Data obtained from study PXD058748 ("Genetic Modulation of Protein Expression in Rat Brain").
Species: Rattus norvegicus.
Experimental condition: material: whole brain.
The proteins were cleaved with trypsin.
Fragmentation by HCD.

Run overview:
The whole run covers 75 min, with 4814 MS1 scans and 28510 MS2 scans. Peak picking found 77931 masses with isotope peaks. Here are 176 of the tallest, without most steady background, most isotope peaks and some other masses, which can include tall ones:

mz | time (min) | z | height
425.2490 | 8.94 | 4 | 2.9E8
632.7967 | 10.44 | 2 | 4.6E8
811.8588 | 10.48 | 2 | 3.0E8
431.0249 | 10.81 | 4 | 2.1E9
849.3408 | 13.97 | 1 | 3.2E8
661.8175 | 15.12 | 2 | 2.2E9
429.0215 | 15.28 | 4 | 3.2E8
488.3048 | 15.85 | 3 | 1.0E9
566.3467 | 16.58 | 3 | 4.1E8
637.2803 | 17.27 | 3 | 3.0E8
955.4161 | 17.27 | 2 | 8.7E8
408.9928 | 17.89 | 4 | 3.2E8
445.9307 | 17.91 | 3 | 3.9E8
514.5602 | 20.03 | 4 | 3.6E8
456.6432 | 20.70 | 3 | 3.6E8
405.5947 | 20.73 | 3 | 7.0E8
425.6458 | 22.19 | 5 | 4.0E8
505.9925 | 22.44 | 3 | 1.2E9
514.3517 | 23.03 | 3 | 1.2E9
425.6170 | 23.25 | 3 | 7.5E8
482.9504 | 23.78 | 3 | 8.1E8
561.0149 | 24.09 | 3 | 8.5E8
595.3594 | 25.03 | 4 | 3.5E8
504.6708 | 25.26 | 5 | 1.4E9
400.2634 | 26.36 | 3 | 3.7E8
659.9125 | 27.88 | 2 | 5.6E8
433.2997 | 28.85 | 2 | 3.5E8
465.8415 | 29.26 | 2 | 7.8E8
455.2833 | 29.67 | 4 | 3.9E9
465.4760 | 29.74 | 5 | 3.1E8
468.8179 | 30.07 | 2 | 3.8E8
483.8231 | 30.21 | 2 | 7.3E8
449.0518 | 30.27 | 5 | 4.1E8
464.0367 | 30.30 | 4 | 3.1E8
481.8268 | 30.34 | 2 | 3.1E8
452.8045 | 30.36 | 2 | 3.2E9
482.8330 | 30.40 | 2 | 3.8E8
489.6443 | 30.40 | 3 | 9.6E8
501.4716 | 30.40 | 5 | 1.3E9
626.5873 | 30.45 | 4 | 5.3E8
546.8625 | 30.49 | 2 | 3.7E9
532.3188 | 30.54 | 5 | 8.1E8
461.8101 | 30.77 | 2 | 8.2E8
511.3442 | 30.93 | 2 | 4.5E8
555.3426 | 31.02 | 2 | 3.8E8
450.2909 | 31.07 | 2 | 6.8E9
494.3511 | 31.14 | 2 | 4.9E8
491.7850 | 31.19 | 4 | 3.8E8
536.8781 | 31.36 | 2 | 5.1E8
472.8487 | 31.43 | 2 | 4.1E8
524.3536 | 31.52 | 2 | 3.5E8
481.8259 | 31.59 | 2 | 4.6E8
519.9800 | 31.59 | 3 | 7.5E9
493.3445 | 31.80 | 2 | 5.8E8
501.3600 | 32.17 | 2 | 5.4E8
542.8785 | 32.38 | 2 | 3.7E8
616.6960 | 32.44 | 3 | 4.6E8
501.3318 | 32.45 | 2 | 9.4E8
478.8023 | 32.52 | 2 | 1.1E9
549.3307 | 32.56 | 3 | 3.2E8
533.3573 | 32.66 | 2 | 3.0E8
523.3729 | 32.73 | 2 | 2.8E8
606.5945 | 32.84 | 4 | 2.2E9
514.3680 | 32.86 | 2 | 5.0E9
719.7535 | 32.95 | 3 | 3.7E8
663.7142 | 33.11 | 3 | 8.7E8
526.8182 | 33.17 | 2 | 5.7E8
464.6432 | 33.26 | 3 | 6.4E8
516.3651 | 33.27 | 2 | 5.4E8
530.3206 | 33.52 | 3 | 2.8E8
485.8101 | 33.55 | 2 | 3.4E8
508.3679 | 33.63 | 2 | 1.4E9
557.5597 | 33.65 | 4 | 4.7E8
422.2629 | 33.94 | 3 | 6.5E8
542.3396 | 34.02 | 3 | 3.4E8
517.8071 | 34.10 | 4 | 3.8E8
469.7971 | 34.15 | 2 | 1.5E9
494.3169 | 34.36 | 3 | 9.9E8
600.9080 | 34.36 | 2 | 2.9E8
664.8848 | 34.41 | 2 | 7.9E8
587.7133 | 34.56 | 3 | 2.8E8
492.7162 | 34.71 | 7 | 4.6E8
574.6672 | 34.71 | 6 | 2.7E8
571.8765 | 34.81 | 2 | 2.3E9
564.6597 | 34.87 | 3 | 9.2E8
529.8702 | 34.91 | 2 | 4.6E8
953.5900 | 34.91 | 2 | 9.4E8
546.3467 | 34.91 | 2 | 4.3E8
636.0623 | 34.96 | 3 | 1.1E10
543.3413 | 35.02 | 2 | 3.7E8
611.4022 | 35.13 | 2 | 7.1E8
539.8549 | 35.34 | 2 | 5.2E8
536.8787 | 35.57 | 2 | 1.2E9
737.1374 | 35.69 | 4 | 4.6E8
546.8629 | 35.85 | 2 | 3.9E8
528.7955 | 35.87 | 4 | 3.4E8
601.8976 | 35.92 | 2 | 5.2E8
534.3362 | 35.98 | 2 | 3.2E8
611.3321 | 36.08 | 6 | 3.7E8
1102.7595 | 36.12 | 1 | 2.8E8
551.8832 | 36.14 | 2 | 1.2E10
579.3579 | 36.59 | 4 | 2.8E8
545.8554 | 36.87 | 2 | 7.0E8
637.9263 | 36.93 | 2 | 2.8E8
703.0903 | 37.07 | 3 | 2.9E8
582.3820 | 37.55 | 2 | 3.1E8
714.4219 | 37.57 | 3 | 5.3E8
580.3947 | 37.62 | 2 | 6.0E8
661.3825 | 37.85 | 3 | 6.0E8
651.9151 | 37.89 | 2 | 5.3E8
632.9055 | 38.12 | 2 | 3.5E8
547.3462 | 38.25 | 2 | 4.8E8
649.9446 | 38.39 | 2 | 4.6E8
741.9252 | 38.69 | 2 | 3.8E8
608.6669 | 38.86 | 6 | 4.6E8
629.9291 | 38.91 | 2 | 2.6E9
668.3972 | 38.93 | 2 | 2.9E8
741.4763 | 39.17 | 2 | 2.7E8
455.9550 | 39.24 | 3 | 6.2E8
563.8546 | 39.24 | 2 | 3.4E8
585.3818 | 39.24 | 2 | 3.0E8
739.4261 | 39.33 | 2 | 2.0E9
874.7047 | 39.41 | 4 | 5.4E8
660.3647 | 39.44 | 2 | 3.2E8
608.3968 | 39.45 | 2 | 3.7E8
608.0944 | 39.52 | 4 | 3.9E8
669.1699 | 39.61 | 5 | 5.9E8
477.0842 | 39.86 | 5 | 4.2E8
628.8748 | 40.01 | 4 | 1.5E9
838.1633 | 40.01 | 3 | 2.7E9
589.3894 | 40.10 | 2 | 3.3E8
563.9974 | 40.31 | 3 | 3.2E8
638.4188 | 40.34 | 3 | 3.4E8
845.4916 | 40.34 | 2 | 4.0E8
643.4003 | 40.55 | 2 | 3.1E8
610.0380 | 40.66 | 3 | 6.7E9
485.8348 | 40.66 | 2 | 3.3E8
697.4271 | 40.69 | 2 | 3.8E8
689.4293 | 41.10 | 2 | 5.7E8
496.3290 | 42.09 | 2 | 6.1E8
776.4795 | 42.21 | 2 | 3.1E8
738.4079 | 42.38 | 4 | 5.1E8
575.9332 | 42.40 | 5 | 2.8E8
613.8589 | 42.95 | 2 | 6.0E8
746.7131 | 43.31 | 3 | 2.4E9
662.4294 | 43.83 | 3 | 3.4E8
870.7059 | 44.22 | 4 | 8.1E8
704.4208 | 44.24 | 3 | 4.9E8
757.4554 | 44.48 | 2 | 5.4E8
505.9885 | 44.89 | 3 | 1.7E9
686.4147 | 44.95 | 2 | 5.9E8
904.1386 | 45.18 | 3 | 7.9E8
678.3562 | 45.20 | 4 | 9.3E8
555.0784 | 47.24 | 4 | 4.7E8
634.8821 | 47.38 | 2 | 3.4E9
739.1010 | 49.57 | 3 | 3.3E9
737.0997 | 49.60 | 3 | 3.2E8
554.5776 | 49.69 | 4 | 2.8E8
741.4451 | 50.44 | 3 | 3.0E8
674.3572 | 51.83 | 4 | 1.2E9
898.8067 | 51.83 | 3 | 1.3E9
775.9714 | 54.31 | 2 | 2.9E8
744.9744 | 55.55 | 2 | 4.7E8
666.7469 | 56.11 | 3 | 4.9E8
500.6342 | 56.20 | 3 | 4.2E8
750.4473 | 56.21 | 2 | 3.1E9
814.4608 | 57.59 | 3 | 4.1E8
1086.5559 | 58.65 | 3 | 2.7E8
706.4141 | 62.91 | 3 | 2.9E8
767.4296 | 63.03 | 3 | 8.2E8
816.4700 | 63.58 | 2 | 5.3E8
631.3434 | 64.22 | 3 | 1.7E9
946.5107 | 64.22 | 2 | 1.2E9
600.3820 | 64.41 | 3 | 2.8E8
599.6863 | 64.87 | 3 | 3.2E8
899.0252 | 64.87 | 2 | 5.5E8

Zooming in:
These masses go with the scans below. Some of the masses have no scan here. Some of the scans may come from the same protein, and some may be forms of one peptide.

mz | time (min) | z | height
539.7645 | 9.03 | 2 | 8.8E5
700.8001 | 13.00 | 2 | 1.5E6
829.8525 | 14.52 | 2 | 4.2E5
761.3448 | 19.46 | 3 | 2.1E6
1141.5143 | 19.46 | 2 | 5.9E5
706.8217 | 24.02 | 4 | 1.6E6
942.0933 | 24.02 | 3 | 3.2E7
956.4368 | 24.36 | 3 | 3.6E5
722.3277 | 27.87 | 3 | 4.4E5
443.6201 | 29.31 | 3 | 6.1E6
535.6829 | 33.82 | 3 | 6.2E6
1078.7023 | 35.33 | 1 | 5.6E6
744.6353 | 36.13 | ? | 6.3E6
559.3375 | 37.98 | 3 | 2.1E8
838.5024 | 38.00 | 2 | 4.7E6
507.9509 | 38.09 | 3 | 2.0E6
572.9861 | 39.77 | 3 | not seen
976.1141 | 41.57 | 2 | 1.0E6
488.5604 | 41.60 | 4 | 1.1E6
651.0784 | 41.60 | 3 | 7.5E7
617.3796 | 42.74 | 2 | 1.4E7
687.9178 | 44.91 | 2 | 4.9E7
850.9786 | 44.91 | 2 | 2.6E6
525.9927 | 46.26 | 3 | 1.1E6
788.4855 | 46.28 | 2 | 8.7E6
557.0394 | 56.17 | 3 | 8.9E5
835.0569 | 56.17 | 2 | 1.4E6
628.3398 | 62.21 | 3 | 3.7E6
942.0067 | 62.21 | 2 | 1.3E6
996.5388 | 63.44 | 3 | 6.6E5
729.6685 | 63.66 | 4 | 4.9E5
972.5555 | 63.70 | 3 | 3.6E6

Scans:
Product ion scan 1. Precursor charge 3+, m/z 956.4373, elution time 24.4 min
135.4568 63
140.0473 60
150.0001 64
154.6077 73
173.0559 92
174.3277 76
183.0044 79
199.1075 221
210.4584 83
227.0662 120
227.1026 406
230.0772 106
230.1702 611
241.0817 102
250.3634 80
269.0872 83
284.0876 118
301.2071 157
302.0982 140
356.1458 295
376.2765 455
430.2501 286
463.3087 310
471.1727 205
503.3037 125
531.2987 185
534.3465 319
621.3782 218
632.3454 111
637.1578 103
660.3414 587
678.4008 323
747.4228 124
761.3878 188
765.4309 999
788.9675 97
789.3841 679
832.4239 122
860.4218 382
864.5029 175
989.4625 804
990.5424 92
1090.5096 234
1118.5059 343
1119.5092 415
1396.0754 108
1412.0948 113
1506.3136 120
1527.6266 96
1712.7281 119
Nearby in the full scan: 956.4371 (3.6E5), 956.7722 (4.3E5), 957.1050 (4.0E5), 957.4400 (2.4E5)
Suggested sequence: [TMT6plex]-AETEEAEEPEEDGEDNVSGSASK[TMT6plex] [secure]
Source protein: Microtubule-associated protein 1B (Map1b, P15205)
Peak labels: y1 at 376.2765, y2 at 463.3087, y3 at 534.3465, y4 at 621.3782, y5 at 678.4008, y6 at 765.4309, y7 at 864.5029, b1 at 301.2071, b2 at 430.2501, b3 at 531.2987, b4 at 660.3414, b5 at 789.3841, b6 at 860.4218, b7 at 989.4625, b8 at 1118.5059, y6-H2O at 747.4228, a3 at 503.3037, a4 at 632.3454, a5 at 761.3878, a6 at 832.4239, a8 at 1090.5096, int. DG at 173.0559, int. EP-CO at 199.1075, int. EP at 227.1026, int. DN at 230.0772, int. EDG-H2O at 284.0876, int. EDG at 302.0982, int. EEP at 356.1458, int. PEED at 471.1727, intact tag at 230.1702, b8 isotope at 1119.5092

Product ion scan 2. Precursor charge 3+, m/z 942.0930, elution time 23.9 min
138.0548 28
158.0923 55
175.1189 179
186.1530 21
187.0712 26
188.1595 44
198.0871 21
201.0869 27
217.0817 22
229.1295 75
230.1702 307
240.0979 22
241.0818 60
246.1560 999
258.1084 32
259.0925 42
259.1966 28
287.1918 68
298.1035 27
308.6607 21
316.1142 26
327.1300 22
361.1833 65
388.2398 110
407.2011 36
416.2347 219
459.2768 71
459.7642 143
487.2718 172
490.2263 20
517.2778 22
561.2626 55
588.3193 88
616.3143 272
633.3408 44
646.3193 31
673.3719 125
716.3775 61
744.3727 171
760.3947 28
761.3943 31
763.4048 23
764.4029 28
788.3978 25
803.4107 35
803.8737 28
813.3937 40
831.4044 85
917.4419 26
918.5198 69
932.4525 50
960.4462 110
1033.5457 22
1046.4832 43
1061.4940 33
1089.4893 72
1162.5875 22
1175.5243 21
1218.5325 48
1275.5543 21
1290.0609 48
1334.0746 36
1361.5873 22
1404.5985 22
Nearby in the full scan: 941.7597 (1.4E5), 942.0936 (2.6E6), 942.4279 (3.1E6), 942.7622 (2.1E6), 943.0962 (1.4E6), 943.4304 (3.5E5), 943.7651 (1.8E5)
Suggested sequence: [TMT6plex]-GEAEQSEEEGEEEEDK[TMT6plex]AEDAR [secure]
Source protein: Microtubule-associated protein 1B (Map1b, P15205)
Peak labels: y1 at 175.1189, y2 at 246.1560, y3 at 361.1833, y4 at 490.2263, y5 at 561.2626, y6 at 918.5198, y6 2+ at 459.7642, y7 at 1033.5457, y7 2+ at 517.2778, y8 at 1162.5875, y9 2+ at 646.3193, y12 2+ at 803.8737, b1 at 287.1918, b2 at 416.2347, b3 at 487.2718, b4 at 616.3143, b5 at 744.3727, b6 at 831.4044, b7 at 960.4462, b8 at 1089.4893, b9 at 1218.5325, b10 at 1275.5543, b11 at 1404.5985, b19 2+ at 1290.0609, y1-NH3 at 158.0923, y2-NH3 at 229.1295, b6-H2O at 813.3937, a1 at 259.1966, a2 at 388.2398, a3 at 459.2768, a4 at 588.3193, a5 at 716.3775, a6 at 803.4107, a7 at 932.4525, a8 at 1061.4940, int. EG at 187.0712, int. EA at 201.0869, int. SE at 217.0817, int. EQ-H2O at 240.0979, int. EE-H2O at 241.0818, int. EQ at 258.1084, int. EE at 259.0925, int. EEG-H2O at 298.1035, int. EEG at 316.1142, int. EDK[TMT6plex]A at 673.3719, intact tag at 230.1702

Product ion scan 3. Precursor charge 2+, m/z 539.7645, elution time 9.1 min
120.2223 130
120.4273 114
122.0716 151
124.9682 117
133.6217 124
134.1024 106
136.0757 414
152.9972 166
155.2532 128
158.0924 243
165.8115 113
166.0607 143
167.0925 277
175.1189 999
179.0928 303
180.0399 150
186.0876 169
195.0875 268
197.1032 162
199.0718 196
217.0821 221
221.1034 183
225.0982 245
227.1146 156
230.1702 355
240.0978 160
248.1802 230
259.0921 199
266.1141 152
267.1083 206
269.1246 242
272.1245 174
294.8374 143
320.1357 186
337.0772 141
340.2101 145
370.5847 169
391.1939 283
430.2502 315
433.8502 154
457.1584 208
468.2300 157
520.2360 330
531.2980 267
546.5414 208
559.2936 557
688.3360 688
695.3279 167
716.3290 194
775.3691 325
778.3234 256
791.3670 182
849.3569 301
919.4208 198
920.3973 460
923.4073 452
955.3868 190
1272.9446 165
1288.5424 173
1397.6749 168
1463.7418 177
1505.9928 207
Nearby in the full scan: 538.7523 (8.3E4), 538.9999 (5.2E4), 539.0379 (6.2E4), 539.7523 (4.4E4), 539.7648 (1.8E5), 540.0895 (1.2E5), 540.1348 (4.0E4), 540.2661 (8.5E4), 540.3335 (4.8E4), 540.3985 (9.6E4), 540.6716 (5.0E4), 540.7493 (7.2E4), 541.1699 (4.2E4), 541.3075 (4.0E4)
Suggested sequence: [TMT6plex]-AEEESER [secure]
Source protein: Asparagine synthetase [glutamine-hydrolyzing] (Asns, P49088)
Peak labels: y1 at 175.1189, y3 at 391.1939, y4 at 520.2360, y6 at 778.3234, b2 at 430.2502, b3 at 559.2936, b4 at 688.3360, b5 at 775.3691, y1-NH3 at 158.0924, a3 at 531.2980, intact tag at 230.1702

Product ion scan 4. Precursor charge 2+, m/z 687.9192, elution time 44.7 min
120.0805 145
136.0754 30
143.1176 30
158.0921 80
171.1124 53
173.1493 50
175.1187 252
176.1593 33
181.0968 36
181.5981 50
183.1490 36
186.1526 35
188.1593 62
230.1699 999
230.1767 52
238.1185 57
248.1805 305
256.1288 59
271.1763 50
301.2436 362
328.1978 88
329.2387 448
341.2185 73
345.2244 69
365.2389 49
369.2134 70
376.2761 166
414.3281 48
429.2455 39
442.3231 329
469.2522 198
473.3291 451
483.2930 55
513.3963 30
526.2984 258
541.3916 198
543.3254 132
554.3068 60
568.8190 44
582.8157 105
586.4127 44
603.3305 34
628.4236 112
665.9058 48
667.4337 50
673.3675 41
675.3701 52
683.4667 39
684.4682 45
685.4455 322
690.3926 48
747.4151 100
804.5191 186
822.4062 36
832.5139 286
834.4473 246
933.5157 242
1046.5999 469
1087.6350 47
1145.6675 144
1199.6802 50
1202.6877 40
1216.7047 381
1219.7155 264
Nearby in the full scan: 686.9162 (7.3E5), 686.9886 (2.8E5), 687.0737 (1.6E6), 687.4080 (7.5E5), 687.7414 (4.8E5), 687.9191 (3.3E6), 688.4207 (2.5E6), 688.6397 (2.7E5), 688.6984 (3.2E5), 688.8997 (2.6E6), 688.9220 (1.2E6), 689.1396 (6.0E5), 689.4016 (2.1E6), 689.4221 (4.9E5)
Suggested sequence: [TMT6plex]-VLVSGFPTGLR [secure]
Source protein: Interferon-induced protein 35 (Ifi35, F7FJL7)
Peak labels: y1 at 175.1187, y3 at 345.2244, y5 at 543.3254, y6 at 690.3926, y7 at 747.4151, y8 at 834.4473, y9 at 933.5157, y10 at 1046.5999, b1 at 329.2387, b2 at 442.3231, b3 at 541.3916, b4 at 628.4236, b5 at 685.4455, b6 at 832.5139, b9 at 1087.6350, y1-NH3 at 158.0921, y2-NH3 at 271.1763, y3-NH3 at 328.1978, y4-NH3 at 429.2455, y5-NH3 at 526.2984, y6-NH3 at 673.3675, b5-H2O at 667.4337, a1 at 301.2436, a2 at 414.3281, a3 at 513.3963, a6 at 804.5191, int. GL-CO at 143.1176, int. GL at 171.1124, int. PTG-H2O at 238.1185, int. PTG at 256.1288, int. PTGL at 369.2134, imm. F at 120.0805, intact tag at 230.1699

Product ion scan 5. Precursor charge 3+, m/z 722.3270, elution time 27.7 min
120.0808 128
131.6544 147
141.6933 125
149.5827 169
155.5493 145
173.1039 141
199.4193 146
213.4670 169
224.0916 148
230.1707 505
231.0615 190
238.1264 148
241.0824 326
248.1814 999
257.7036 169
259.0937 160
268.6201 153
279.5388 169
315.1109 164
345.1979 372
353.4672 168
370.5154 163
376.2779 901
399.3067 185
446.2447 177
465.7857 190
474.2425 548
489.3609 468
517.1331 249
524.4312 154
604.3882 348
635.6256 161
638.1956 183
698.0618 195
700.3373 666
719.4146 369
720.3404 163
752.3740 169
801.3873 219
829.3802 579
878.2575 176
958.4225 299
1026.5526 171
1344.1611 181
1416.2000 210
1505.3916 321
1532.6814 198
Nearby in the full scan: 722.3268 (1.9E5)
Suggested sequence: [TMT6plex]-DEPEEEEDDEDDLK[TMT6plex] [secure]
Source protein: non-specific serine/threonine protein kinase (Wnk2, A0A0G2KAS8)
Peak labels: y1 at 376.2779, y2 at 489.3609, y3 at 604.3882, y4 at 719.4146, b1 at 345.1979, b2 at 474.2425, b4 at 700.3373, b5 at 829.3802, b6 at 958.4225, a2 at 446.2447, a5 at 801.3873, intact tag at 230.1707

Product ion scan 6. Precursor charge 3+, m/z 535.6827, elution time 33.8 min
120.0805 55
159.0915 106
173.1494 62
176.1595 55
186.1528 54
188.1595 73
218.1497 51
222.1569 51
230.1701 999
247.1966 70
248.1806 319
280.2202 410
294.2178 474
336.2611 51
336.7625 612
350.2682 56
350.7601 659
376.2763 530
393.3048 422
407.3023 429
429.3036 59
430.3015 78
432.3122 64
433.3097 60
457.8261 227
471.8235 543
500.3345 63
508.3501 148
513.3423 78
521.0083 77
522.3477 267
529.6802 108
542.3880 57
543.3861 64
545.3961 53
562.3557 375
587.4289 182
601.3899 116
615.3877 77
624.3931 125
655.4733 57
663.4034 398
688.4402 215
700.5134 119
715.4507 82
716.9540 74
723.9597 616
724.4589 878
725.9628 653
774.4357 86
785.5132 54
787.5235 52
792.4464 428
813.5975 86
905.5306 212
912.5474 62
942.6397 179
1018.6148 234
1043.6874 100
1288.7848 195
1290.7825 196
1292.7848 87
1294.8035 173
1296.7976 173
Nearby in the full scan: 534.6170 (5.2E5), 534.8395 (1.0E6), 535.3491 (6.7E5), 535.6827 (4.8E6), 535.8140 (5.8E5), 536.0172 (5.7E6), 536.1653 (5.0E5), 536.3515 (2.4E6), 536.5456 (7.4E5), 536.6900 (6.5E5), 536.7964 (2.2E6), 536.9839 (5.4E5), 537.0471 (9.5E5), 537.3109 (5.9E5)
Suggested sequence: [TMT6plex]-K[TMT6plex]LIETWK[TMT6plex] [secure]
Source protein: Dual specificity protein phosphatase 19 (Dusp19, A6HMN2)
Peak labels: y1 at 376.2763, y2 at 562.3557, y3 at 663.4034, y4 at 792.4464, y5 at 905.5306, y6 at 1018.6148, b1 at 587.4289, b1 2+ at 294.2178, b2 at 700.5134, b2 2+ at 350.7601, b3 at 813.5975, b3 2+ at 407.3023, b4 at 942.6397, b4 2+ at 471.8235, b5 at 1043.6874, b5 2+ at 522.3477, b6 2+ at 615.3877, y4-H2O at 774.4357, b5-H2O 2+ at 513.3423, precursor-H2O 3+ at 529.6802, imm. W at 159.0915, intact tag at 230.1701

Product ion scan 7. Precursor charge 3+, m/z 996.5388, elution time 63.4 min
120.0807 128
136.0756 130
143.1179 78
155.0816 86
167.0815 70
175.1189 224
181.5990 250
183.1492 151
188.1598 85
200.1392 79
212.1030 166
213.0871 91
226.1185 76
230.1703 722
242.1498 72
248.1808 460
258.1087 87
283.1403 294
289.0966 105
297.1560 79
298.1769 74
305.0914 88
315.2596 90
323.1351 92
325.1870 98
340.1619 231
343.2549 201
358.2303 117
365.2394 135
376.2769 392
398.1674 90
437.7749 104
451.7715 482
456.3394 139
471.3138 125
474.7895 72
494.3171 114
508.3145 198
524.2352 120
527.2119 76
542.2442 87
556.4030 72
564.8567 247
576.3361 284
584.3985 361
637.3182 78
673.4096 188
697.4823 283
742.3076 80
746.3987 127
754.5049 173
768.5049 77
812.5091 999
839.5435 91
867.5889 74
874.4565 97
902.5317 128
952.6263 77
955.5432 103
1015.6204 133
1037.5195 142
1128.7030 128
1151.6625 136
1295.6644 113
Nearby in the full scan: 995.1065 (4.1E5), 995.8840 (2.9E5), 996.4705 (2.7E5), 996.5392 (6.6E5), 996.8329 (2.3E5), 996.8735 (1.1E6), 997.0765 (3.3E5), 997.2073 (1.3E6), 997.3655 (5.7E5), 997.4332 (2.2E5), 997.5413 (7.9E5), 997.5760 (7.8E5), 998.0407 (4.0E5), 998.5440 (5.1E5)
Suggested sequence: [TMT6plex]-ILQLDPGQGLVVAC[Carbamidomethyl]GSIYQGLC[Carbamidomethyl]QLR [probable]
Source protein: Plexin-D1 (Plxnd1, D4AA77)
Peak labels: y1 at 175.1189, y6 at 746.3987, y7 at 874.4565, y8 at 1037.5195, b1 at 343.2549, b2 at 456.3394, b3 at 584.3985, b4 at 697.4823, b5 at 812.5091, b9 at 1151.6625, a1 at 315.2596, a3 at 556.4030, int. PGQ at 283.1403, int. AC[Carbamidomethyl]G at 289.0966, int. C[Carbamidomethyl]GS at 305.0914, int. PGQG at 340.1619, int. DPGQ at 398.1674, imm. Y at 136.0756, intact tag at 230.1703

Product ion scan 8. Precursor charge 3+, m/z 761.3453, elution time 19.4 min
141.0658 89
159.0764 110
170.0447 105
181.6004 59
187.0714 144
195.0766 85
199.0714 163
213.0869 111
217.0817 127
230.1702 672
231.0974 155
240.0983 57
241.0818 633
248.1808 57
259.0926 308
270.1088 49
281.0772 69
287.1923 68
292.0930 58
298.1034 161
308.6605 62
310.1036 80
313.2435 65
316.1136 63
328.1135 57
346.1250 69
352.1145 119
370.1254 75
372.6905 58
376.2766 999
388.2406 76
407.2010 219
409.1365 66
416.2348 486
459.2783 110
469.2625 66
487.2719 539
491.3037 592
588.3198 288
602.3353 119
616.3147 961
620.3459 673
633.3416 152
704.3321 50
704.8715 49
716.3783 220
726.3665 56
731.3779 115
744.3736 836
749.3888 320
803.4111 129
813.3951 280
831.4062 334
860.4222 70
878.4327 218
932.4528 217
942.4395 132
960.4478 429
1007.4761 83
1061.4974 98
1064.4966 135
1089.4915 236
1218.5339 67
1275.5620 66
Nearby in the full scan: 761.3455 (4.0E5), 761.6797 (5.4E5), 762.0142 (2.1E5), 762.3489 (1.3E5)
Compared with scan 2, the neutral mass is about 542.24 Da lighter. Recurring here: that scan's b3, b4, b5, b6, b7, b8, b9 and b10. Shifted by that mass: scan 2's y6 to 376.2766 (y1 here), y7 to 491.3037 (y2 here), y8 to 620.3459 (y3 here).
Suggested sequence: [TMT6plex]-GEAEQSEEEGEEEEDK[TMT6plex] [secure]
Source protein: Microtubule-associated protein 1B (Map1b, P15205)
Peak labels: y1 at 376.2766, y2 at 491.3037, y3 at 620.3459, y4 at 749.3888, y5 at 878.4327, y6 at 1007.4761, y7 at 1064.4966, b1 at 287.1923, b2 at 416.2348, b3 at 487.2719, b4 at 616.3147, b5 at 744.3736, b6 at 831.4062, b7 at 960.4478, b8 at 1089.4915, b9 at 1218.5339, b10 at 1275.5620, y3-H2O at 602.3353, y4-H2O at 731.3779, y5-H2O at 860.4222, b3-H2O at 469.2625, b5-H2O at 726.3665, b6-H2O at 813.3951, b7-H2O at 942.4395, a2 at 388.2406, a3 at 459.2783, a4 at 588.3198, a5 at 716.3783, a6 at 803.4111, a7 at 932.4528, a8 at 1061.4974, int. EG-CO at 159.0764, int. EG at 187.0714, int. SE-H2O at 199.0714, int. SE at 217.0817, int. EE-CO at 231.0974, int. EE-H2O at 241.0818, int. EE at 259.0926, int. EEG-H2O at 298.1034, int. EEG at 316.1136, int. SEE-H2O at 328.1135, int. SEE at 346.1250, intact tag at 230.1702

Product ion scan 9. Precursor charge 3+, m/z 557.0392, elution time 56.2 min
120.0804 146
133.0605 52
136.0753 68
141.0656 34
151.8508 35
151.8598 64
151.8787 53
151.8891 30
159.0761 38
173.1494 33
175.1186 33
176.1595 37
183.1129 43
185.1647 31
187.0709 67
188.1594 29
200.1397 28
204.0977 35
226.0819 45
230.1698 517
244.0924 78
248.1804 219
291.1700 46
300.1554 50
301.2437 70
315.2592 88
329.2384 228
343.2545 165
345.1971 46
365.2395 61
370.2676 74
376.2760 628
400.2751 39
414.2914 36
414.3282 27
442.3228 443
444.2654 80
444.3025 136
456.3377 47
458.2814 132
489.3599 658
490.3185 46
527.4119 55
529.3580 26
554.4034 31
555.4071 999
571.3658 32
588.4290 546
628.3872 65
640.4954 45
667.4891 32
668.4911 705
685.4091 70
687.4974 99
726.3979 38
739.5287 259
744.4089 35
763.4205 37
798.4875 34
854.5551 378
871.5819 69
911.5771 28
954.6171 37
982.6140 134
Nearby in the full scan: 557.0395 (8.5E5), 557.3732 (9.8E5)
Suggested sequence: [TMT6plex]-VLLLADQVVIK[TMT6plex] [secure]
Source protein: Alpha-catulin (Ctnnal1, D4A739)
Peak labels: y1 at 376.2760, y2 at 489.3599, y3 at 588.4290, y4 at 687.4974, b1 at 329.2384, b2 at 442.3228, b3 at 555.4071, b4 at 668.4911, b5 at 739.5287, b6 at 854.5551, b7 at 982.6140, a1 at 301.2437, a2 at 414.3282, a3 at 527.4119, a4 at 640.4954, a7 at 954.6171, int. AD-CO at 159.0761, int. AD at 187.0709, int. DQ at 244.0924, int. LAD at 300.1554, intact tag at 230.1698

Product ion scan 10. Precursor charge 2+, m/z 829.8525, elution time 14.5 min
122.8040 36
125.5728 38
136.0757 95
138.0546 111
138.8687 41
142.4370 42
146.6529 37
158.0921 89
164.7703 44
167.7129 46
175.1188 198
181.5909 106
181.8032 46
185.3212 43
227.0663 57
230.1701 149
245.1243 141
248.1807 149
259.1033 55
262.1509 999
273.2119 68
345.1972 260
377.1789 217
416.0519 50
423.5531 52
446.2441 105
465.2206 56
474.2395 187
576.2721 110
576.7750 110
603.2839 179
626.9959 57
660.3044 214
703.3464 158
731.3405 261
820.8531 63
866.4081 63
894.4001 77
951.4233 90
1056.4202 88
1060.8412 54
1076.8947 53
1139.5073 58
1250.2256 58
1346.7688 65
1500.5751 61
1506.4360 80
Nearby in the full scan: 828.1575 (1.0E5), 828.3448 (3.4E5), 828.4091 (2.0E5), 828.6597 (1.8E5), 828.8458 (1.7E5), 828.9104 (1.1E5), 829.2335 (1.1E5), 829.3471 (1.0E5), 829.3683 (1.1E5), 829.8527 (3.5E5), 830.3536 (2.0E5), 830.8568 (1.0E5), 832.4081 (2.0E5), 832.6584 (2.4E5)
Suggested sequence: [TMT6plex]-DEEGAYGSEDDSR [secure]
Source protein: GIMAP1 (Gimap1, A0JPJ5)
Peak labels: y1 at 175.1188, y2 at 262.1509, y3 at 377.1789, y10 at 1056.4202, b1 at 345.1972, b2 at 474.2395, b3 at 603.2839, b4 at 660.3044, b5 at 731.3405, b6 at 894.4001, b7 at 951.4233, y1-NH3 at 158.0921, y2-NH3 at 245.1243, a2 at 446.2441, a5 at 703.3464, a6 at 866.4081, precursor-H2O 2+ at 820.8531, imm. Y at 136.0757, intact tag at 230.1701

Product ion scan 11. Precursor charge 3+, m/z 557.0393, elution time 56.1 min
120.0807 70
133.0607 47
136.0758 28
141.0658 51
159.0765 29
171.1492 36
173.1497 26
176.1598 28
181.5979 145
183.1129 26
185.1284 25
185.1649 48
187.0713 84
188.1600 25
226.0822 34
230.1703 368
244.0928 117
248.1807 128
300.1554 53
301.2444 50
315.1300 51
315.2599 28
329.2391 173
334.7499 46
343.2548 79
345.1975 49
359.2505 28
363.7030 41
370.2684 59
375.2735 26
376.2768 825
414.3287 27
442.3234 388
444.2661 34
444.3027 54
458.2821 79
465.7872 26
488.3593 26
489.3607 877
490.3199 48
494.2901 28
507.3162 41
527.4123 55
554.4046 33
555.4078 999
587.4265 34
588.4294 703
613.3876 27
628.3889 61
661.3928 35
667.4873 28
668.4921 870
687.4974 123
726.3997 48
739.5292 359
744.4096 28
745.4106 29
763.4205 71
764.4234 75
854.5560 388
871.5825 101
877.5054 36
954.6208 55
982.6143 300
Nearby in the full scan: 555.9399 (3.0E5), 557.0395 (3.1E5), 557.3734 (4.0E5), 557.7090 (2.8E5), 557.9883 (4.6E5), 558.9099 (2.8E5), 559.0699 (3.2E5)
The same precursor as scan 9 and at about the same time. Recurring here: that scan's b4, b5, b6, b7, y1, y2, y3 and y4.
Suggested sequence: [TMT6plex]-VLLLADQVVIK[TMT6plex] [secure]
Source protein: Alpha-catulin (Ctnnal1, D4A739)
Peak labels: y1 at 376.2768, y2 at 489.3607, y3 at 588.4294, y4 at 687.4974, b1 at 329.2391, b2 at 442.3234, b3 at 555.4078, b4 at 668.4921, b5 at 739.5292, b6 at 854.5560, b7 at 982.6143, y1-NH3 at 359.2505, a1 at 301.2444, a2 at 414.3287, a3 at 527.4123, a7 at 954.6208, int. AD-CO at 159.0765, int. LA at 185.1284, int. AD at 187.0713, int. DQ at 244.0928, int. LAD at 300.1554, int. ADQ at 315.1300, intact tag at 230.1703

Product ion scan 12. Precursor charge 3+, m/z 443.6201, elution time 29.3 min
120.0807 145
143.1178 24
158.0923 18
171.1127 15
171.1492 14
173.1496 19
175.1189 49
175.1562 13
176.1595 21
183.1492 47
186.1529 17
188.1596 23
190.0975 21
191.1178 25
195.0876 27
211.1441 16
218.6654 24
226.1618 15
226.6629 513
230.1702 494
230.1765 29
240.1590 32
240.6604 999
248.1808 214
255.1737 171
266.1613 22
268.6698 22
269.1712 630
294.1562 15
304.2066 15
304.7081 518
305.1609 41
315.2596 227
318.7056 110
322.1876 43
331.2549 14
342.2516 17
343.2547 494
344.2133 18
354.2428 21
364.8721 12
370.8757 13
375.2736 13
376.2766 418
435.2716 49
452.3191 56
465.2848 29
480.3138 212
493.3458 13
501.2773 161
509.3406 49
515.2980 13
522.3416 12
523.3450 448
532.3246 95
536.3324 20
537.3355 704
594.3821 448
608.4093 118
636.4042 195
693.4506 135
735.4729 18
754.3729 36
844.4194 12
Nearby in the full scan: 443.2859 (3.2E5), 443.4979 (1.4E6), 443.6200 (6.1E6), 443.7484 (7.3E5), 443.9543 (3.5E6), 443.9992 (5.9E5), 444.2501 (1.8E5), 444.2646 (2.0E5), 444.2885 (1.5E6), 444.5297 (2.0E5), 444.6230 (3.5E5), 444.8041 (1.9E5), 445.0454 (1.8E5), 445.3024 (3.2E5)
Suggested sequence: [TMT6plex]-IHGVVAFK[TMT6plex] [secure]
Source protein: Neurexin-1 (Nrxn1, A0A8I6GKK5)
Peak labels: y1 at 376.2766, y2 at 523.3450, y3 at 594.3821, y4 at 693.4506, b1 at 343.2547, b2 at 480.3138, b2 2+ at 240.6604, b3 at 537.3355, b3 2+ at 269.1712, b4 at 636.4042, b4 2+ at 318.7056, b5 at 735.4729, a1 at 315.2596, a2 at 452.3191, a3 at 509.3406, a4 at 608.4093, int. VA-CO at 143.1178, int. VA at 171.1127, int. HG at 195.0876, int. HGV at 294.1562, imm. F at 120.0807, intact tag at 230.1702

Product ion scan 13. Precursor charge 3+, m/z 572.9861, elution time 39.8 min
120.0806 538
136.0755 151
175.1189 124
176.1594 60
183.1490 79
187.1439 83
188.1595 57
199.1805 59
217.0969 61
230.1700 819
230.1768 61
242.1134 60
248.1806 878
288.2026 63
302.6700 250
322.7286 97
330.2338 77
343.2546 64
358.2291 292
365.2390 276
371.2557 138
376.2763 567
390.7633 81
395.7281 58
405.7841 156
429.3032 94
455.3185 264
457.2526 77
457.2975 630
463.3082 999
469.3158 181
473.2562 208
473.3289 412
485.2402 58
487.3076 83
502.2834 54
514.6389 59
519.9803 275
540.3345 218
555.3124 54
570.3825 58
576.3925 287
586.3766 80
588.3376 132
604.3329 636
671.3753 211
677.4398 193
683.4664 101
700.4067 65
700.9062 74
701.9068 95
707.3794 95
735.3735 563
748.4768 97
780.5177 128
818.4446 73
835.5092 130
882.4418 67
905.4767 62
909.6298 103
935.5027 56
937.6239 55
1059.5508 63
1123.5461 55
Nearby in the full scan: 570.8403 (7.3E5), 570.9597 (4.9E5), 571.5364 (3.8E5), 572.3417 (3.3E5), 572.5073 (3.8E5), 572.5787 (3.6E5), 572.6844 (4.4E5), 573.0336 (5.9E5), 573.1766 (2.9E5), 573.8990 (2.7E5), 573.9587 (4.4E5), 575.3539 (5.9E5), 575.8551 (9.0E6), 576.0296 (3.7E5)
Suggested sequence: [TMT6plex]-QVM[Oxidation]MFSATLSK[TMT6plex] [probable]
Source protein: Spliceosome RNA helicase Ddx39b (Ddx39b, Q63413)
Peak labels: y1 at 376.2763, y2 at 463.3082, y3 at 576.3925, y4 at 677.4398, y5 at 748.4768, y6 at 835.5092, b1 at 358.2291, b2 at 457.2975, b3 at 604.3329, b4 at 735.3735, b5 at 882.4418, b3-CH4SO at 540.3345, b4-CH4SO at 671.3753, b5-CH4SO at 818.4446, b6-CH4SO at 905.4767, b8-H2O at 1123.5461, a1 at 330.2338, a2 at 429.3032, a4 at 707.3794, imm. F at 120.0806, intact tag at 230.1700

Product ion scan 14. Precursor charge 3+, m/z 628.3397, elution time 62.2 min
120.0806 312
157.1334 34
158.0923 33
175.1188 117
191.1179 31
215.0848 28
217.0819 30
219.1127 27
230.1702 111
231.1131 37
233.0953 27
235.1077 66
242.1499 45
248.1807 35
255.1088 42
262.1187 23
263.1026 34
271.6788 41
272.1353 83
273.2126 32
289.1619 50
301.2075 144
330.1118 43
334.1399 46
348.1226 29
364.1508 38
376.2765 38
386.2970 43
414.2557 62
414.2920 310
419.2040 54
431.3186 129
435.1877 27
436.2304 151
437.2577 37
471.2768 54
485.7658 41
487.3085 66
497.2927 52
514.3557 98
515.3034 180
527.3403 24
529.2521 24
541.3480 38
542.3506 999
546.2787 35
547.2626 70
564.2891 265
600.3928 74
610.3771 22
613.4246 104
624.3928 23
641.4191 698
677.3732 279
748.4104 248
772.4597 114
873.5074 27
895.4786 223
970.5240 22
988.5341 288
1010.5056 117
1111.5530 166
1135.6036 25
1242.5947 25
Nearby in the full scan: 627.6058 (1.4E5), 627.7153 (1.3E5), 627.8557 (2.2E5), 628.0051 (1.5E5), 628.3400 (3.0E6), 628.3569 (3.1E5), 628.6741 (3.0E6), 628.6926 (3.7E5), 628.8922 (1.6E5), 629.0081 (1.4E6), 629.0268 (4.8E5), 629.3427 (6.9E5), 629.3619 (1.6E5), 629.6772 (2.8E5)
Suggested sequence: [TMT6plex]-ALQVMTDFAIQFNR [secure]
Source protein: AP-1 complex subunit beta-1 (Ap1b1, P52303)
Peak labels: y1 at 175.1188, y2 at 289.1619, y3 at 436.2304, y4 at 564.2891, y5 at 677.3732, y6 at 748.4104, y7 at 895.4786, y8 at 1010.5056, y9 at 1111.5530, y10 at 1242.5947, b1 at 301.2075, b2 at 414.2920, b3 at 542.3506, b4 at 641.4191, b5 at 772.4597, b6 at 873.5074, b7 at 988.5341, b8 at 1135.6036, y1-NH3 at 158.0923, y2-NH3 at 272.1353, y3-NH3 at 419.2040, y4-H2O at 546.2787, y4-NH3 at 547.2626, b4-NH3 at 624.3928, b7-H2O at 970.5240, a1 at 273.2126, a2 at 386.2970, a3 at 514.3557, a4 at 613.4246, int. FA-CO at 191.1179, int. MT-H2O at 215.0848, int. TD at 217.0819, int. FA at 219.1127, int. MT at 233.0953, int. DF-CO at 235.1077, int. LQ at 242.1499, int. FN at 262.1187, int. DF at 263.1026, int. MTD-H2O at 330.1118, int. DFA at 334.1399, int. MTD at 348.1226, int. TDF at 364.1508, int. TDFA at 435.1877, imm. F at 120.0806, intact tag at 230.1702

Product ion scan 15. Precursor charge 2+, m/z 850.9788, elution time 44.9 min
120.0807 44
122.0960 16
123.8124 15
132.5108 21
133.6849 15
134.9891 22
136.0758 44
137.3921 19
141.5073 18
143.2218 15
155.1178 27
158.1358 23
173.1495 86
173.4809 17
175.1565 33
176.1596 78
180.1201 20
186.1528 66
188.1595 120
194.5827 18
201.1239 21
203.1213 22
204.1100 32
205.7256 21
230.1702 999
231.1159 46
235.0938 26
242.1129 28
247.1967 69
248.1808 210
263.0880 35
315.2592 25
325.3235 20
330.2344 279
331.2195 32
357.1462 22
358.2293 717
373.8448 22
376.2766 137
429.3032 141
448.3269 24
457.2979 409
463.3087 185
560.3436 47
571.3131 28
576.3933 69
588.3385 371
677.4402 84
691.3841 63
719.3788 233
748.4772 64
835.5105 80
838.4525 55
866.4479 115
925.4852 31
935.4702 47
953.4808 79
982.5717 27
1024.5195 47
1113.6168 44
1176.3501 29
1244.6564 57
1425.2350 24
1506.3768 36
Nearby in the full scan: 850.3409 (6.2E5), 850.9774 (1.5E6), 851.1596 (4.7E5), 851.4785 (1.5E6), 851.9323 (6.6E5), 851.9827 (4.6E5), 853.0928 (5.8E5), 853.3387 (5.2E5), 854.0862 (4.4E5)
Relative to scan 13, this peptide measures about 15.99 Da lighter. The peaks in common include scan 13's b1, b2, y1, y2, y3, y4, y5 and y6. Shifted by that mass: that scan's b3 to 588.3385, b4 to 719.3788, b5 to 866.4479.
Suggested sequence: [TMT6plex]-QVMMFSATLSK[TMT6plex] [secure]
Source protein: Spliceosome RNA helicase Ddx39b (Ddx39b, Q63413)
Peak labels: y1 at 376.2766, y2 at 463.3087, y3 at 576.3933, y4 at 677.4402, y5 at 748.4772, y6 at 835.5105, y7 at 982.5717, y8 at 1113.6168, y9 at 1244.6564, b1 at 358.2293, b2 at 457.2979, b3 at 588.3385, b4 at 719.3788, b5 at 866.4479, b6 at 953.4808, b7 at 1024.5195, b3-NH3 at 571.3131, b6-H2O at 935.4702, a1 at 330.2344, a2 at 429.3032, a3 at 560.3436, a4 at 691.3841, a5 at 838.4525, a6 at 925.4852, int. LS at 201.1239, int. VM-CO at 203.1213, int. VM at 231.1159, int. MM-CO at 235.0938, int. MM at 263.0880, imm. F at 120.0807, intact tag at 230.1702

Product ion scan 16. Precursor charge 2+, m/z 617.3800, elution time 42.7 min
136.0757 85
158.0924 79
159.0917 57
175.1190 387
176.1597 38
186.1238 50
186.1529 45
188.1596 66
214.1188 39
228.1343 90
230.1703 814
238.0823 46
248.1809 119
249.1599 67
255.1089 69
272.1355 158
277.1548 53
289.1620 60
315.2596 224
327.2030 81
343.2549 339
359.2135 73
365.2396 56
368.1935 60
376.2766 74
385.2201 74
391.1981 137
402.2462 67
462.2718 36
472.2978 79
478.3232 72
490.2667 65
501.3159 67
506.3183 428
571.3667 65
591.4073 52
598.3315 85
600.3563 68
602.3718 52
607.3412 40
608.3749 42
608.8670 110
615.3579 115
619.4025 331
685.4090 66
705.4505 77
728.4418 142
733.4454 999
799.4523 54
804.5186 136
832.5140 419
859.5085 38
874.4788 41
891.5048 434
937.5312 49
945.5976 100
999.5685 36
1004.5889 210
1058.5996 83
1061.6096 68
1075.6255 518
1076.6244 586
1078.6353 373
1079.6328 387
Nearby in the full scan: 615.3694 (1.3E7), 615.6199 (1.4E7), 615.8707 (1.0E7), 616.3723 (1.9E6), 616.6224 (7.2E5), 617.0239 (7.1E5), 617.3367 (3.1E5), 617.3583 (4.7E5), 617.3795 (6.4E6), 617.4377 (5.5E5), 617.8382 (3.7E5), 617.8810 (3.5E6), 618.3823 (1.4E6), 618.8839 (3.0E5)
Suggested sequence: [TMT6plex]-LYLNVLNR [secure]
Source protein: Mitochondrial-processing peptidase subunit alpha (Pmpca, P20069)
Peak labels: y1 at 175.1190, y2 at 289.1620, y3 at 402.2462, y4 at 501.3159, y5 at 615.3579, y6 at 728.4418, y7 at 891.5048, b1 at 343.2549, b2 at 506.3183, b3 at 619.4025, b4 at 733.4454, b5 at 832.5140, b6 at 945.5976, y1-NH3 at 158.0924, y2-NH3 at 272.1355, y3-NH3 at 385.2201, y5-NH3 at 598.3315, y7-NH3 at 874.4788, a1 at 315.2596, a2 at 478.3232, a3 at 591.4073, a4 at 705.4505, a5 at 804.5186, precursor-H2O 2+ at 608.3749, precursor-NH3 2+ at 608.8670, int. NV-CO at 186.1238, int. NV at 214.1188, int. LN at 228.1343, int. YL-CO at 249.1599, int. YL at 277.1548, int. LNV at 327.2030, int. YLN at 391.1981, int. YLNV at 490.2667, imm. Y at 136.0757, intact tag at 230.1703

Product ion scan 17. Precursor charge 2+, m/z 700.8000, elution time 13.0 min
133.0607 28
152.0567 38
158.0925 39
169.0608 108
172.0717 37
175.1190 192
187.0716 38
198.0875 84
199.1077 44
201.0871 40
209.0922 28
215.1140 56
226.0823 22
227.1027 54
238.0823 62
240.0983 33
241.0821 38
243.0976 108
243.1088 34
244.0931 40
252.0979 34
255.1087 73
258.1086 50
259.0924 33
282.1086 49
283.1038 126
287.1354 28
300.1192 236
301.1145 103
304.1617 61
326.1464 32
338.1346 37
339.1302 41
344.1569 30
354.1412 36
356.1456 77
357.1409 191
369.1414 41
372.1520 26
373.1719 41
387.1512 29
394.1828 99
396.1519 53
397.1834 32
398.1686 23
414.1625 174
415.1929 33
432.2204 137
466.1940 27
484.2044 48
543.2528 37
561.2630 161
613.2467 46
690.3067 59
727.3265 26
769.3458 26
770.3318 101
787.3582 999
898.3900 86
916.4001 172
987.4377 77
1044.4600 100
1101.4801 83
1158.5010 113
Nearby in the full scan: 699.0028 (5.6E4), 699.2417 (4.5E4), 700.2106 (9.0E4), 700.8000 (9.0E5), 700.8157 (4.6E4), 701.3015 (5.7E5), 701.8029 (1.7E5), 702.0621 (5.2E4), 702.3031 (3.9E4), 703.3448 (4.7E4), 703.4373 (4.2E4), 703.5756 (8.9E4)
Suggested sequence: [Acetyl]-AEGGGAEPEEQER [secure]
Source protein: UBX domain-containing protein 2B (Ubxn2b, P0C627)
Peak labels: y1 at 175.1190, y2 at 304.1617, y3 at 432.2204, y4 at 561.2630, y5 at 690.3067, y6 at 787.3582, y6 2+ at 394.1828, y7 at 916.4001, y8 at 987.4377, y9 at 1044.4600, y10 at 1101.4801, y11 at 1158.5010, b2 at 243.0976, b3 at 300.1192, b4 at 357.1409, b5 at 414.1625, y1-NH3 at 158.0925, y2-NH3 at 287.1354, y3-NH3 at 415.1929, y4-H2O at 543.2528, y6-H2O at 769.3458, y6-NH3 at 770.3318, y7-H2O at 898.3900, b3-H2O at 282.1086, b4-H2O at 339.1302, b5-H2O at 396.1519, int. EG-H2O at 169.0608, int. GGG at 172.0717, int. EG at 187.0716, int. EP-CO at 199.1077, int. AE at 201.0871, int. EP-H2O at 209.0922, int. EGG-H2O at 226.0823, int. EP at 227.1027, int. EQ-H2O at 240.0983, int. EE-H2O at 241.0821, int. GGGA at 243.1088, int. EGG at 244.0931, int. EQ at 258.1086, int. EE at 259.0924, int. EGGG at 301.1145, int. EPE-H2O at 338.1346, int. EPE at 356.1456, int. EEQ-H2O at 369.1414, int. EEQ at 387.1512, int. PEEQ at 484.2044, int. PEEQE at 613.2467

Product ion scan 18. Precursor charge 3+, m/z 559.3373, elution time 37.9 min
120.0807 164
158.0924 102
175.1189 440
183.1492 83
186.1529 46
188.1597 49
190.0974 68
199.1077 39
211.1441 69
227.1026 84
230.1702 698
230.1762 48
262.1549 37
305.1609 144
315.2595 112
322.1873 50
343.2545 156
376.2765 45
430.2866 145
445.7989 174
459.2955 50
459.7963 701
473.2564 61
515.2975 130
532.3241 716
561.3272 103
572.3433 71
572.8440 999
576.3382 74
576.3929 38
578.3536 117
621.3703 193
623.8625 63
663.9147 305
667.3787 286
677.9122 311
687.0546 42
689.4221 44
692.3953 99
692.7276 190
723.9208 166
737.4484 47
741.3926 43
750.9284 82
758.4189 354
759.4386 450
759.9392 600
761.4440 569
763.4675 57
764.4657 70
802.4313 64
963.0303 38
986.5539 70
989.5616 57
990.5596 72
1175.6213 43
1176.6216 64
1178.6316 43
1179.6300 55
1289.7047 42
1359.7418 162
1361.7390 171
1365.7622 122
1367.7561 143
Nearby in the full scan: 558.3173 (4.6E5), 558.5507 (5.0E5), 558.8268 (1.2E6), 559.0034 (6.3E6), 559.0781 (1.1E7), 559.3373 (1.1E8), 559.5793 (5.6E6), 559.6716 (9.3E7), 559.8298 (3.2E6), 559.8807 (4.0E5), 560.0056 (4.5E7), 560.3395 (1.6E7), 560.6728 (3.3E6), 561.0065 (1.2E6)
Suggested sequence: [TMT6plex]-LSMK[TMT6plex]PEPLFR [secure]
Source protein: Microtubule-associated protein 1B (Map1b, P15205)
Peak labels: y1 at 175.1189, y2 at 322.1873, y4 at 532.3241, y6 at 758.4189, y8 2+ at 623.8625, y9 2+ at 667.3787, b1 at 343.2545, b2 at 430.2866, b3 at 561.3272, b4 2+ at 459.7963, b6 2+ at 572.8440, b7 2+ at 621.3703, b8 2+ at 677.9122, y1-NH3 at 158.0924, y2-NH3 at 305.1609, y4-NH3 at 515.2975, y6-NH3 at 741.3926, a1 at 315.2595, int. PL-CO at 183.1492, int. PE-CO at 199.1077, int. PL at 211.1441, int. PE at 227.1026, int. SMK[TMT6plex] at 576.3382, imm. F at 120.0807, intact tag at 230.1702

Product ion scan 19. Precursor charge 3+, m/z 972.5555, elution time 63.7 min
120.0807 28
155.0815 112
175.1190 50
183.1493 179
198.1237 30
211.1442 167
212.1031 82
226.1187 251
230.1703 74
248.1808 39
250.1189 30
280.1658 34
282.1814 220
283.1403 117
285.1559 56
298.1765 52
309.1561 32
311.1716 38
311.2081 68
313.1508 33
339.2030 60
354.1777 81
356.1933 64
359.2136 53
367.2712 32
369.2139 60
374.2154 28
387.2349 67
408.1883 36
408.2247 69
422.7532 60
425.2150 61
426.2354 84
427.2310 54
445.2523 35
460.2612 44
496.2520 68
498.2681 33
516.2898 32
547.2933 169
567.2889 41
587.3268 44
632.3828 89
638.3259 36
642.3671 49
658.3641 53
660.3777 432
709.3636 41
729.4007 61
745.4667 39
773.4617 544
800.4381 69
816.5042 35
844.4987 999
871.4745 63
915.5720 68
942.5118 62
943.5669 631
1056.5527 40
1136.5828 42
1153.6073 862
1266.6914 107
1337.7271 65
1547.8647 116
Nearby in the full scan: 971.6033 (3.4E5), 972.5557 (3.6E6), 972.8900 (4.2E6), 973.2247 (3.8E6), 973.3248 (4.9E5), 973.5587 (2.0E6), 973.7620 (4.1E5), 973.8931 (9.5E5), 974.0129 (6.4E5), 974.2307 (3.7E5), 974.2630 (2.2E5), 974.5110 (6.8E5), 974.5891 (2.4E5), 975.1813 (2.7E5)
Suggested sequence: [TMT6plex]-ETSLLAVPGALSPLAIPNAAAAAAAAAAGR [secure]
Source protein: Polypyrimidine tract-binding protein 2 (Ptbp2, Q66H20)
Peak labels: y1 at 175.1190, y4 at 374.2154, y5 at 445.2523, y6 at 516.2898, y7 at 587.3268, y8 at 658.3641, y9 at 729.4007, y10 at 800.4381, y11 at 871.4745, y12 at 942.5118, y13 at 1056.5527, y14 at 1153.6073, y15 at 1266.6914, y16 at 1337.7271, y18 at 1547.8647, b1 at 359.2136, b2 at 460.2612, b3 at 547.2933, b4 at 660.3777, b5 at 773.4617, b6 at 844.4987, b7 at 943.5669, y14-NH3 at 1136.5828, b4-H2O at 642.3671, a4 at 632.3828, a5 at 745.4667, a6 at 816.5042, a7 at 915.5720, int. PG at 155.0815, int. PL-CO at 183.1493, int. PL at 211.1442, int. PN at 212.1031, int. PGA at 226.1187, int. LSP-H2O at 280.1658, int. PLA at 282.1814, int. PNA at 283.1403, int. AAAA at 285.1559, int. LSP at 298.1765, int. PGAL at 339.2030, int. PNAA at 354.1777, int. ALSP at 369.2139, int. PNAAA at 425.2150, int. PGALS at 426.2354, int. PNAAAA at 496.2520, intact tag at 230.1703

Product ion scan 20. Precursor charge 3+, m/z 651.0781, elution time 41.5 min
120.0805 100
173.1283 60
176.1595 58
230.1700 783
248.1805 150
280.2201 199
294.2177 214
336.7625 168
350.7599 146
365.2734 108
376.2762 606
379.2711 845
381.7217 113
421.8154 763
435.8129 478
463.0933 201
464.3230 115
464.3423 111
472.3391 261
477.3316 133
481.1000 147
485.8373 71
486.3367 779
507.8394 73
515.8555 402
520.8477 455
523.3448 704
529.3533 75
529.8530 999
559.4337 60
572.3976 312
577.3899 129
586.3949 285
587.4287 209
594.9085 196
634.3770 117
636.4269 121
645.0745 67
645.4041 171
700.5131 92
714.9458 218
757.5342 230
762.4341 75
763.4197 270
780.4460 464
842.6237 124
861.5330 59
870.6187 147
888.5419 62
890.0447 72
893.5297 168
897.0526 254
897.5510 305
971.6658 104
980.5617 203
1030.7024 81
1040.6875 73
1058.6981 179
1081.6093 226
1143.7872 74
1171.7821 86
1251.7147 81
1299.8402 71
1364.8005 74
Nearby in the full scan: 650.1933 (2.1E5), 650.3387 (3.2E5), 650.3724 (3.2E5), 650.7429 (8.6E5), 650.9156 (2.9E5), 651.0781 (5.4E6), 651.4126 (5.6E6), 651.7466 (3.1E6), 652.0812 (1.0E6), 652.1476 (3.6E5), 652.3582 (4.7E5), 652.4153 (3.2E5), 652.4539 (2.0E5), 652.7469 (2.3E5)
Suggested sequence: [TMT6plex]-K[TMT6plex]LGITSLQEFK[TMT6plex] [secure]
Source protein: Tumor protein D52 (Tpd52, A0ABK0LBP7)
Peak labels: y1 at 376.2762, y2 at 523.3448, y4 at 780.4460, y5 at 893.5297, y6 at 980.5617, y7 at 1081.6093, y9 at 1251.7147, y10 at 1364.8005, b1 at 587.4287, b1 2+ at 294.2177, b2 at 700.5131, b2 2+ at 350.7599, b3 at 757.5342, b3 2+ at 379.2711, b4 at 870.6187, b4 2+ at 435.8129, b5 at 971.6658, b5 2+ at 486.3367, b6 at 1058.6981, b6 2+ at 529.8530, b7 at 1171.7821, b7 2+ at 586.3949, b8 at 1299.8402, b9 2+ at 714.9458, y3-H2O at 634.3770, y4-H2O at 762.4341, y4-NH3 at 763.4197, y4-H2O 2+ at 381.7217, b5-H2O 2+ at 477.3316, b6-H2O at 1040.6875, b6-H2O 2+ at 520.8477, b7-H2O 2+ at 577.3899, a1 at 559.4337, a4 at 842.6237, a6 at 1030.7024, a7 at 1143.7872, precursor-H2O 3+ at 645.0745, precursor-NH3 3+ at 645.4041, imm. F at 120.0805, intact tag at 230.1700

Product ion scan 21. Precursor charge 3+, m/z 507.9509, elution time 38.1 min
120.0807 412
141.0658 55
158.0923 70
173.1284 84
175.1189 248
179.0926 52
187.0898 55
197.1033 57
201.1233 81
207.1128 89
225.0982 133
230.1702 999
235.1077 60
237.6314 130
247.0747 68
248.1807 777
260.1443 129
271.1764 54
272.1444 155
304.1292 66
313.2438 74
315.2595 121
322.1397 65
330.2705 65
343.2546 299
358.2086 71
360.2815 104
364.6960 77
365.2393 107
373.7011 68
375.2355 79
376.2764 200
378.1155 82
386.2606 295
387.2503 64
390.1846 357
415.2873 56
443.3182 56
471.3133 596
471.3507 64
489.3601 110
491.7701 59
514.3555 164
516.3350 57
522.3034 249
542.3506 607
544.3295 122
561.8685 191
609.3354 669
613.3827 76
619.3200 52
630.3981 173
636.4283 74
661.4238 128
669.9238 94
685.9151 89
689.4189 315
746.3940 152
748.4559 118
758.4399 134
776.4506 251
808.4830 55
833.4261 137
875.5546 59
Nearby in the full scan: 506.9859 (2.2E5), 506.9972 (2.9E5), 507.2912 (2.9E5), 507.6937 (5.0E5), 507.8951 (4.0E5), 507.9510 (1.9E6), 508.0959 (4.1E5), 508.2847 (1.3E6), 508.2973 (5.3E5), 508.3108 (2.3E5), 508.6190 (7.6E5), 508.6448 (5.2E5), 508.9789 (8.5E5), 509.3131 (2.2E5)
Suggested sequence: [TMT6plex]-LQAFSHSFSIR [secure]
Source protein: Tumor protein D52 (Tpd52, A0ABK0LBP7)
Peak labels: y1 at 175.1189, y3 at 375.2355, y4 at 522.3034, y5 at 609.3354, y6 at 746.3940, y6 2+ at 373.7011, y7 at 833.4261, b1 at 343.2546, b2 at 471.3133, b3 at 542.3506, b4 at 689.4189, b5 at 776.4506, y1-NH3 at 158.0923, y2-NH3 at 271.1764, y3-NH3 at 358.2086, y6-H2O 2+ at 364.6960, b5-H2O at 758.4399, b7-H2O 2+ at 491.7701, a1 at 315.2595, a2 at 443.3182, a3 at 514.3555, a4 at 661.4238, a5 at 748.4559, int. SI-CO at 173.1284, int. SH-CO at 197.1033, int. SI at 201.1233, int. FS-CO at 207.1128, int. SH at 225.0982, int. FS at 235.1077, int. SFS-H2O at 304.1292, int. SFS at 322.1397, imm. F at 120.0807, intact tag at 230.1702

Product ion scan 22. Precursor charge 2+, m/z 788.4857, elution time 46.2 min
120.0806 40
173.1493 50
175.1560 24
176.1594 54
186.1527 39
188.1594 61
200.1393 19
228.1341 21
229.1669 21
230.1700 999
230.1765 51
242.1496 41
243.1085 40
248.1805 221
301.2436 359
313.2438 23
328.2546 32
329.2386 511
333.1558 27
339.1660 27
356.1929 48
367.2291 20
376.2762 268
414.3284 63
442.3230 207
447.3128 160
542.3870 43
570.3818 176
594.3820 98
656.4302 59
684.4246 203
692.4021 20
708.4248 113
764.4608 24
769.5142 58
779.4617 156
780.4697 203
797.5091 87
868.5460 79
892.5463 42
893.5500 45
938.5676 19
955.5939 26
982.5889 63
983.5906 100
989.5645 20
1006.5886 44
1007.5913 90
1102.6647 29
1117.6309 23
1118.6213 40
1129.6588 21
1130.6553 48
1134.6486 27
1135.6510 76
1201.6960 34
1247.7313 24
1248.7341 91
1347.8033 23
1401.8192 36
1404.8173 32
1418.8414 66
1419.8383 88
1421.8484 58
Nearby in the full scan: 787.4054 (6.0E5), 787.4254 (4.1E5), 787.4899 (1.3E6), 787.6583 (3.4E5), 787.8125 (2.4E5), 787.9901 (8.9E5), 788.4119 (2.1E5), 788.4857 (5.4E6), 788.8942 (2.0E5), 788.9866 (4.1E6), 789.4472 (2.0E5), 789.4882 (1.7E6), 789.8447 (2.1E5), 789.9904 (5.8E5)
Suggested sequence: [TMT6plex]-VIQNLANFAK[TMT6plex] [secure]
Source protein: RAS protein activator like 2 (Rasal2, A0A8I6ABU3)
Peak labels: y1 at 376.2762, y2 at 447.3128, y3 at 594.3820, y4 at 708.4248, y5 at 779.4617, y6 at 892.5463, y7 at 1006.5886, y8 at 1134.6486, y9 at 1247.7313, b1 at 329.2386, b2 at 442.3230, b3 at 570.3818, b4 at 684.4246, b5 at 797.5091, b6 at 868.5460, b7 at 982.5889, b8 at 1129.6588, y7-NH3 at 989.5645, y8-NH3 at 1117.6309, a1 at 301.2436, a2 at 414.3284, a3 at 542.3870, a4 at 656.4302, a5 at 769.5142, int. NL-CO at 200.1393, int. NL at 228.1341, int. IQ at 242.1496, int. QN at 243.1085, int. ANF at 333.1558, int. IQN at 356.1929, imm. F at 120.0806, intact tag at 230.1700, y6 isotope at 893.5500

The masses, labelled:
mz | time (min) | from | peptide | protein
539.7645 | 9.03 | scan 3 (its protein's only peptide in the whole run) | [TMT6plex]-AEEESER | Asns (rests on one peptide)
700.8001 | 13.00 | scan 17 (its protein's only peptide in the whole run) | [Acetyl]-AEGGGAEPEEQER | Ubxn2b (rests on one peptide)
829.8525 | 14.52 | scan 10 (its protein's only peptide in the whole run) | [TMT6plex]-DEEGAYGSEDDSR | Gimap1 (rests on one peptide)
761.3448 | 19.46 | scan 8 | [TMT6plex]-GEAEQSEEEGEEEEDK[TMT6plex] | Map1b
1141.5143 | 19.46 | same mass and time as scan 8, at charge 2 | [TMT6plex]-GEAEQSEEEGEEEEDK[TMT6plex] | Map1b
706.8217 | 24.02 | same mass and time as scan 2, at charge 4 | [TMT6plex]-GEAEQSEEEGEEEEDK[TMT6plex]AEDAR | Map1b
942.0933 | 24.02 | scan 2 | [TMT6plex]-GEAEQSEEEGEEEEDK[TMT6plex]AEDAR | Map1b
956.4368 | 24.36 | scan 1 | [TMT6plex]-AETEEAEEPEEDGEDNVSGSASK[TMT6plex] | Map1b
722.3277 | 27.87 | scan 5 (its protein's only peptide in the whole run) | [TMT6plex]-DEPEEEEDDEDDLK[TMT6plex] | Wnk2 (rests on one peptide)
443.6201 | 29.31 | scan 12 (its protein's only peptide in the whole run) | [TMT6plex]-IHGVVAFK[TMT6plex] | Nrxn1 (rests on one peptide)
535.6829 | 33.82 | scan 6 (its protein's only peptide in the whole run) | [TMT6plex]-K[TMT6plex]LIETWK[TMT6plex] | Dusp19 (rests on one peptide)
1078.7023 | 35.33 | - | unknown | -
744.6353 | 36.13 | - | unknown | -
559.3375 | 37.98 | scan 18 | [TMT6plex]-LSMK[TMT6plex]PEPLFR | Map1b
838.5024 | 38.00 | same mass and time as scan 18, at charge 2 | [TMT6plex]-LSMK[TMT6plex]PEPLFR | Map1b
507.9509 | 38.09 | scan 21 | [TMT6plex]-LQAFSHSFSIR | Tpd52
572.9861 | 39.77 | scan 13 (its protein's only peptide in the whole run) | [TMT6plex]-QVM[Oxidation]MFSATLSK[TMT6plex] | Ddx39b (rests on one peptide)
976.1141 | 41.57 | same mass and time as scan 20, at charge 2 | [TMT6plex]-K[TMT6plex]LGITSLQEFK[TMT6plex] | Tpd52
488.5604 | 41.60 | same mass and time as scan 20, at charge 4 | [TMT6plex]-K[TMT6plex]LGITSLQEFK[TMT6plex] | Tpd52
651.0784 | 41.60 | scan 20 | [TMT6plex]-K[TMT6plex]LGITSLQEFK[TMT6plex] | Tpd52
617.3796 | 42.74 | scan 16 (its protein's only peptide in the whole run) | [TMT6plex]-LYLNVLNR | Pmpca (rests on one peptide)
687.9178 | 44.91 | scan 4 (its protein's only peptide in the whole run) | [TMT6plex]-VLVSGFPTGLR | Ifi35 (rests on one peptide)
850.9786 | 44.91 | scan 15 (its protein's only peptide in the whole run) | [TMT6plex]-QVMMFSATLSK[TMT6plex] | Ddx39b (rests on one peptide)
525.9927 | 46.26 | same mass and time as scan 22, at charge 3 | [TMT6plex]-VIQNLANFAK[TMT6plex] | Rasal2
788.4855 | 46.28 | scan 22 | [TMT6plex]-VIQNLANFAK[TMT6plex] | Rasal2
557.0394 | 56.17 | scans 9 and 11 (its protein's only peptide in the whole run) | [TMT6plex]-VLLLADQVVIK[TMT6plex] | Ctnnal1 (rests on one peptide)
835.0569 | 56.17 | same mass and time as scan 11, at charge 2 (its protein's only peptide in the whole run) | [TMT6plex]-VLLLADQVVIK[TMT6plex] | Ctnnal1 (rests on one peptide)
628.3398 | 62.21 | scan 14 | [TMT6plex]-ALQVMTDFAIQFNR | Ap1b1
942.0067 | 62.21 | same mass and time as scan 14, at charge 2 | [TMT6plex]-ALQVMTDFAIQFNR | Ap1b1
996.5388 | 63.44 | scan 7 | [TMT6plex]-ILQLDPGQGLVVAC[Carbamidomethyl]GSIYQGLC[Carbamidomethyl]QLR | Plxnd1
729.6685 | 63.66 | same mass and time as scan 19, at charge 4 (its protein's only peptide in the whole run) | [TMT6plex]-ETSLLAVPGALSPLAIPNAAAAAAAAAAGR | Ptbp2 (rests on one peptide)
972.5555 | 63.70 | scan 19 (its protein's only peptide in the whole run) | [TMT6plex]-ETSLLAVPGALSPLAIPNAAAAAAAAAAGR | Ptbp2 (rests on one peptide)

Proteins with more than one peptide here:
- Scans 1, 2, 8 and 18: 4 peptides of Microtubule-associated protein 1B (Map1b, P15205). These scans cover residues 391-400, 939-961 and 1004-1024 of its 2461 residues.
- Scans 20 and 21: 2 peptides of Tumor protein D52 (Tpd52, A0ABK0LBP7). These scans cover residues 208-218 and 268-278 of its 346 residues.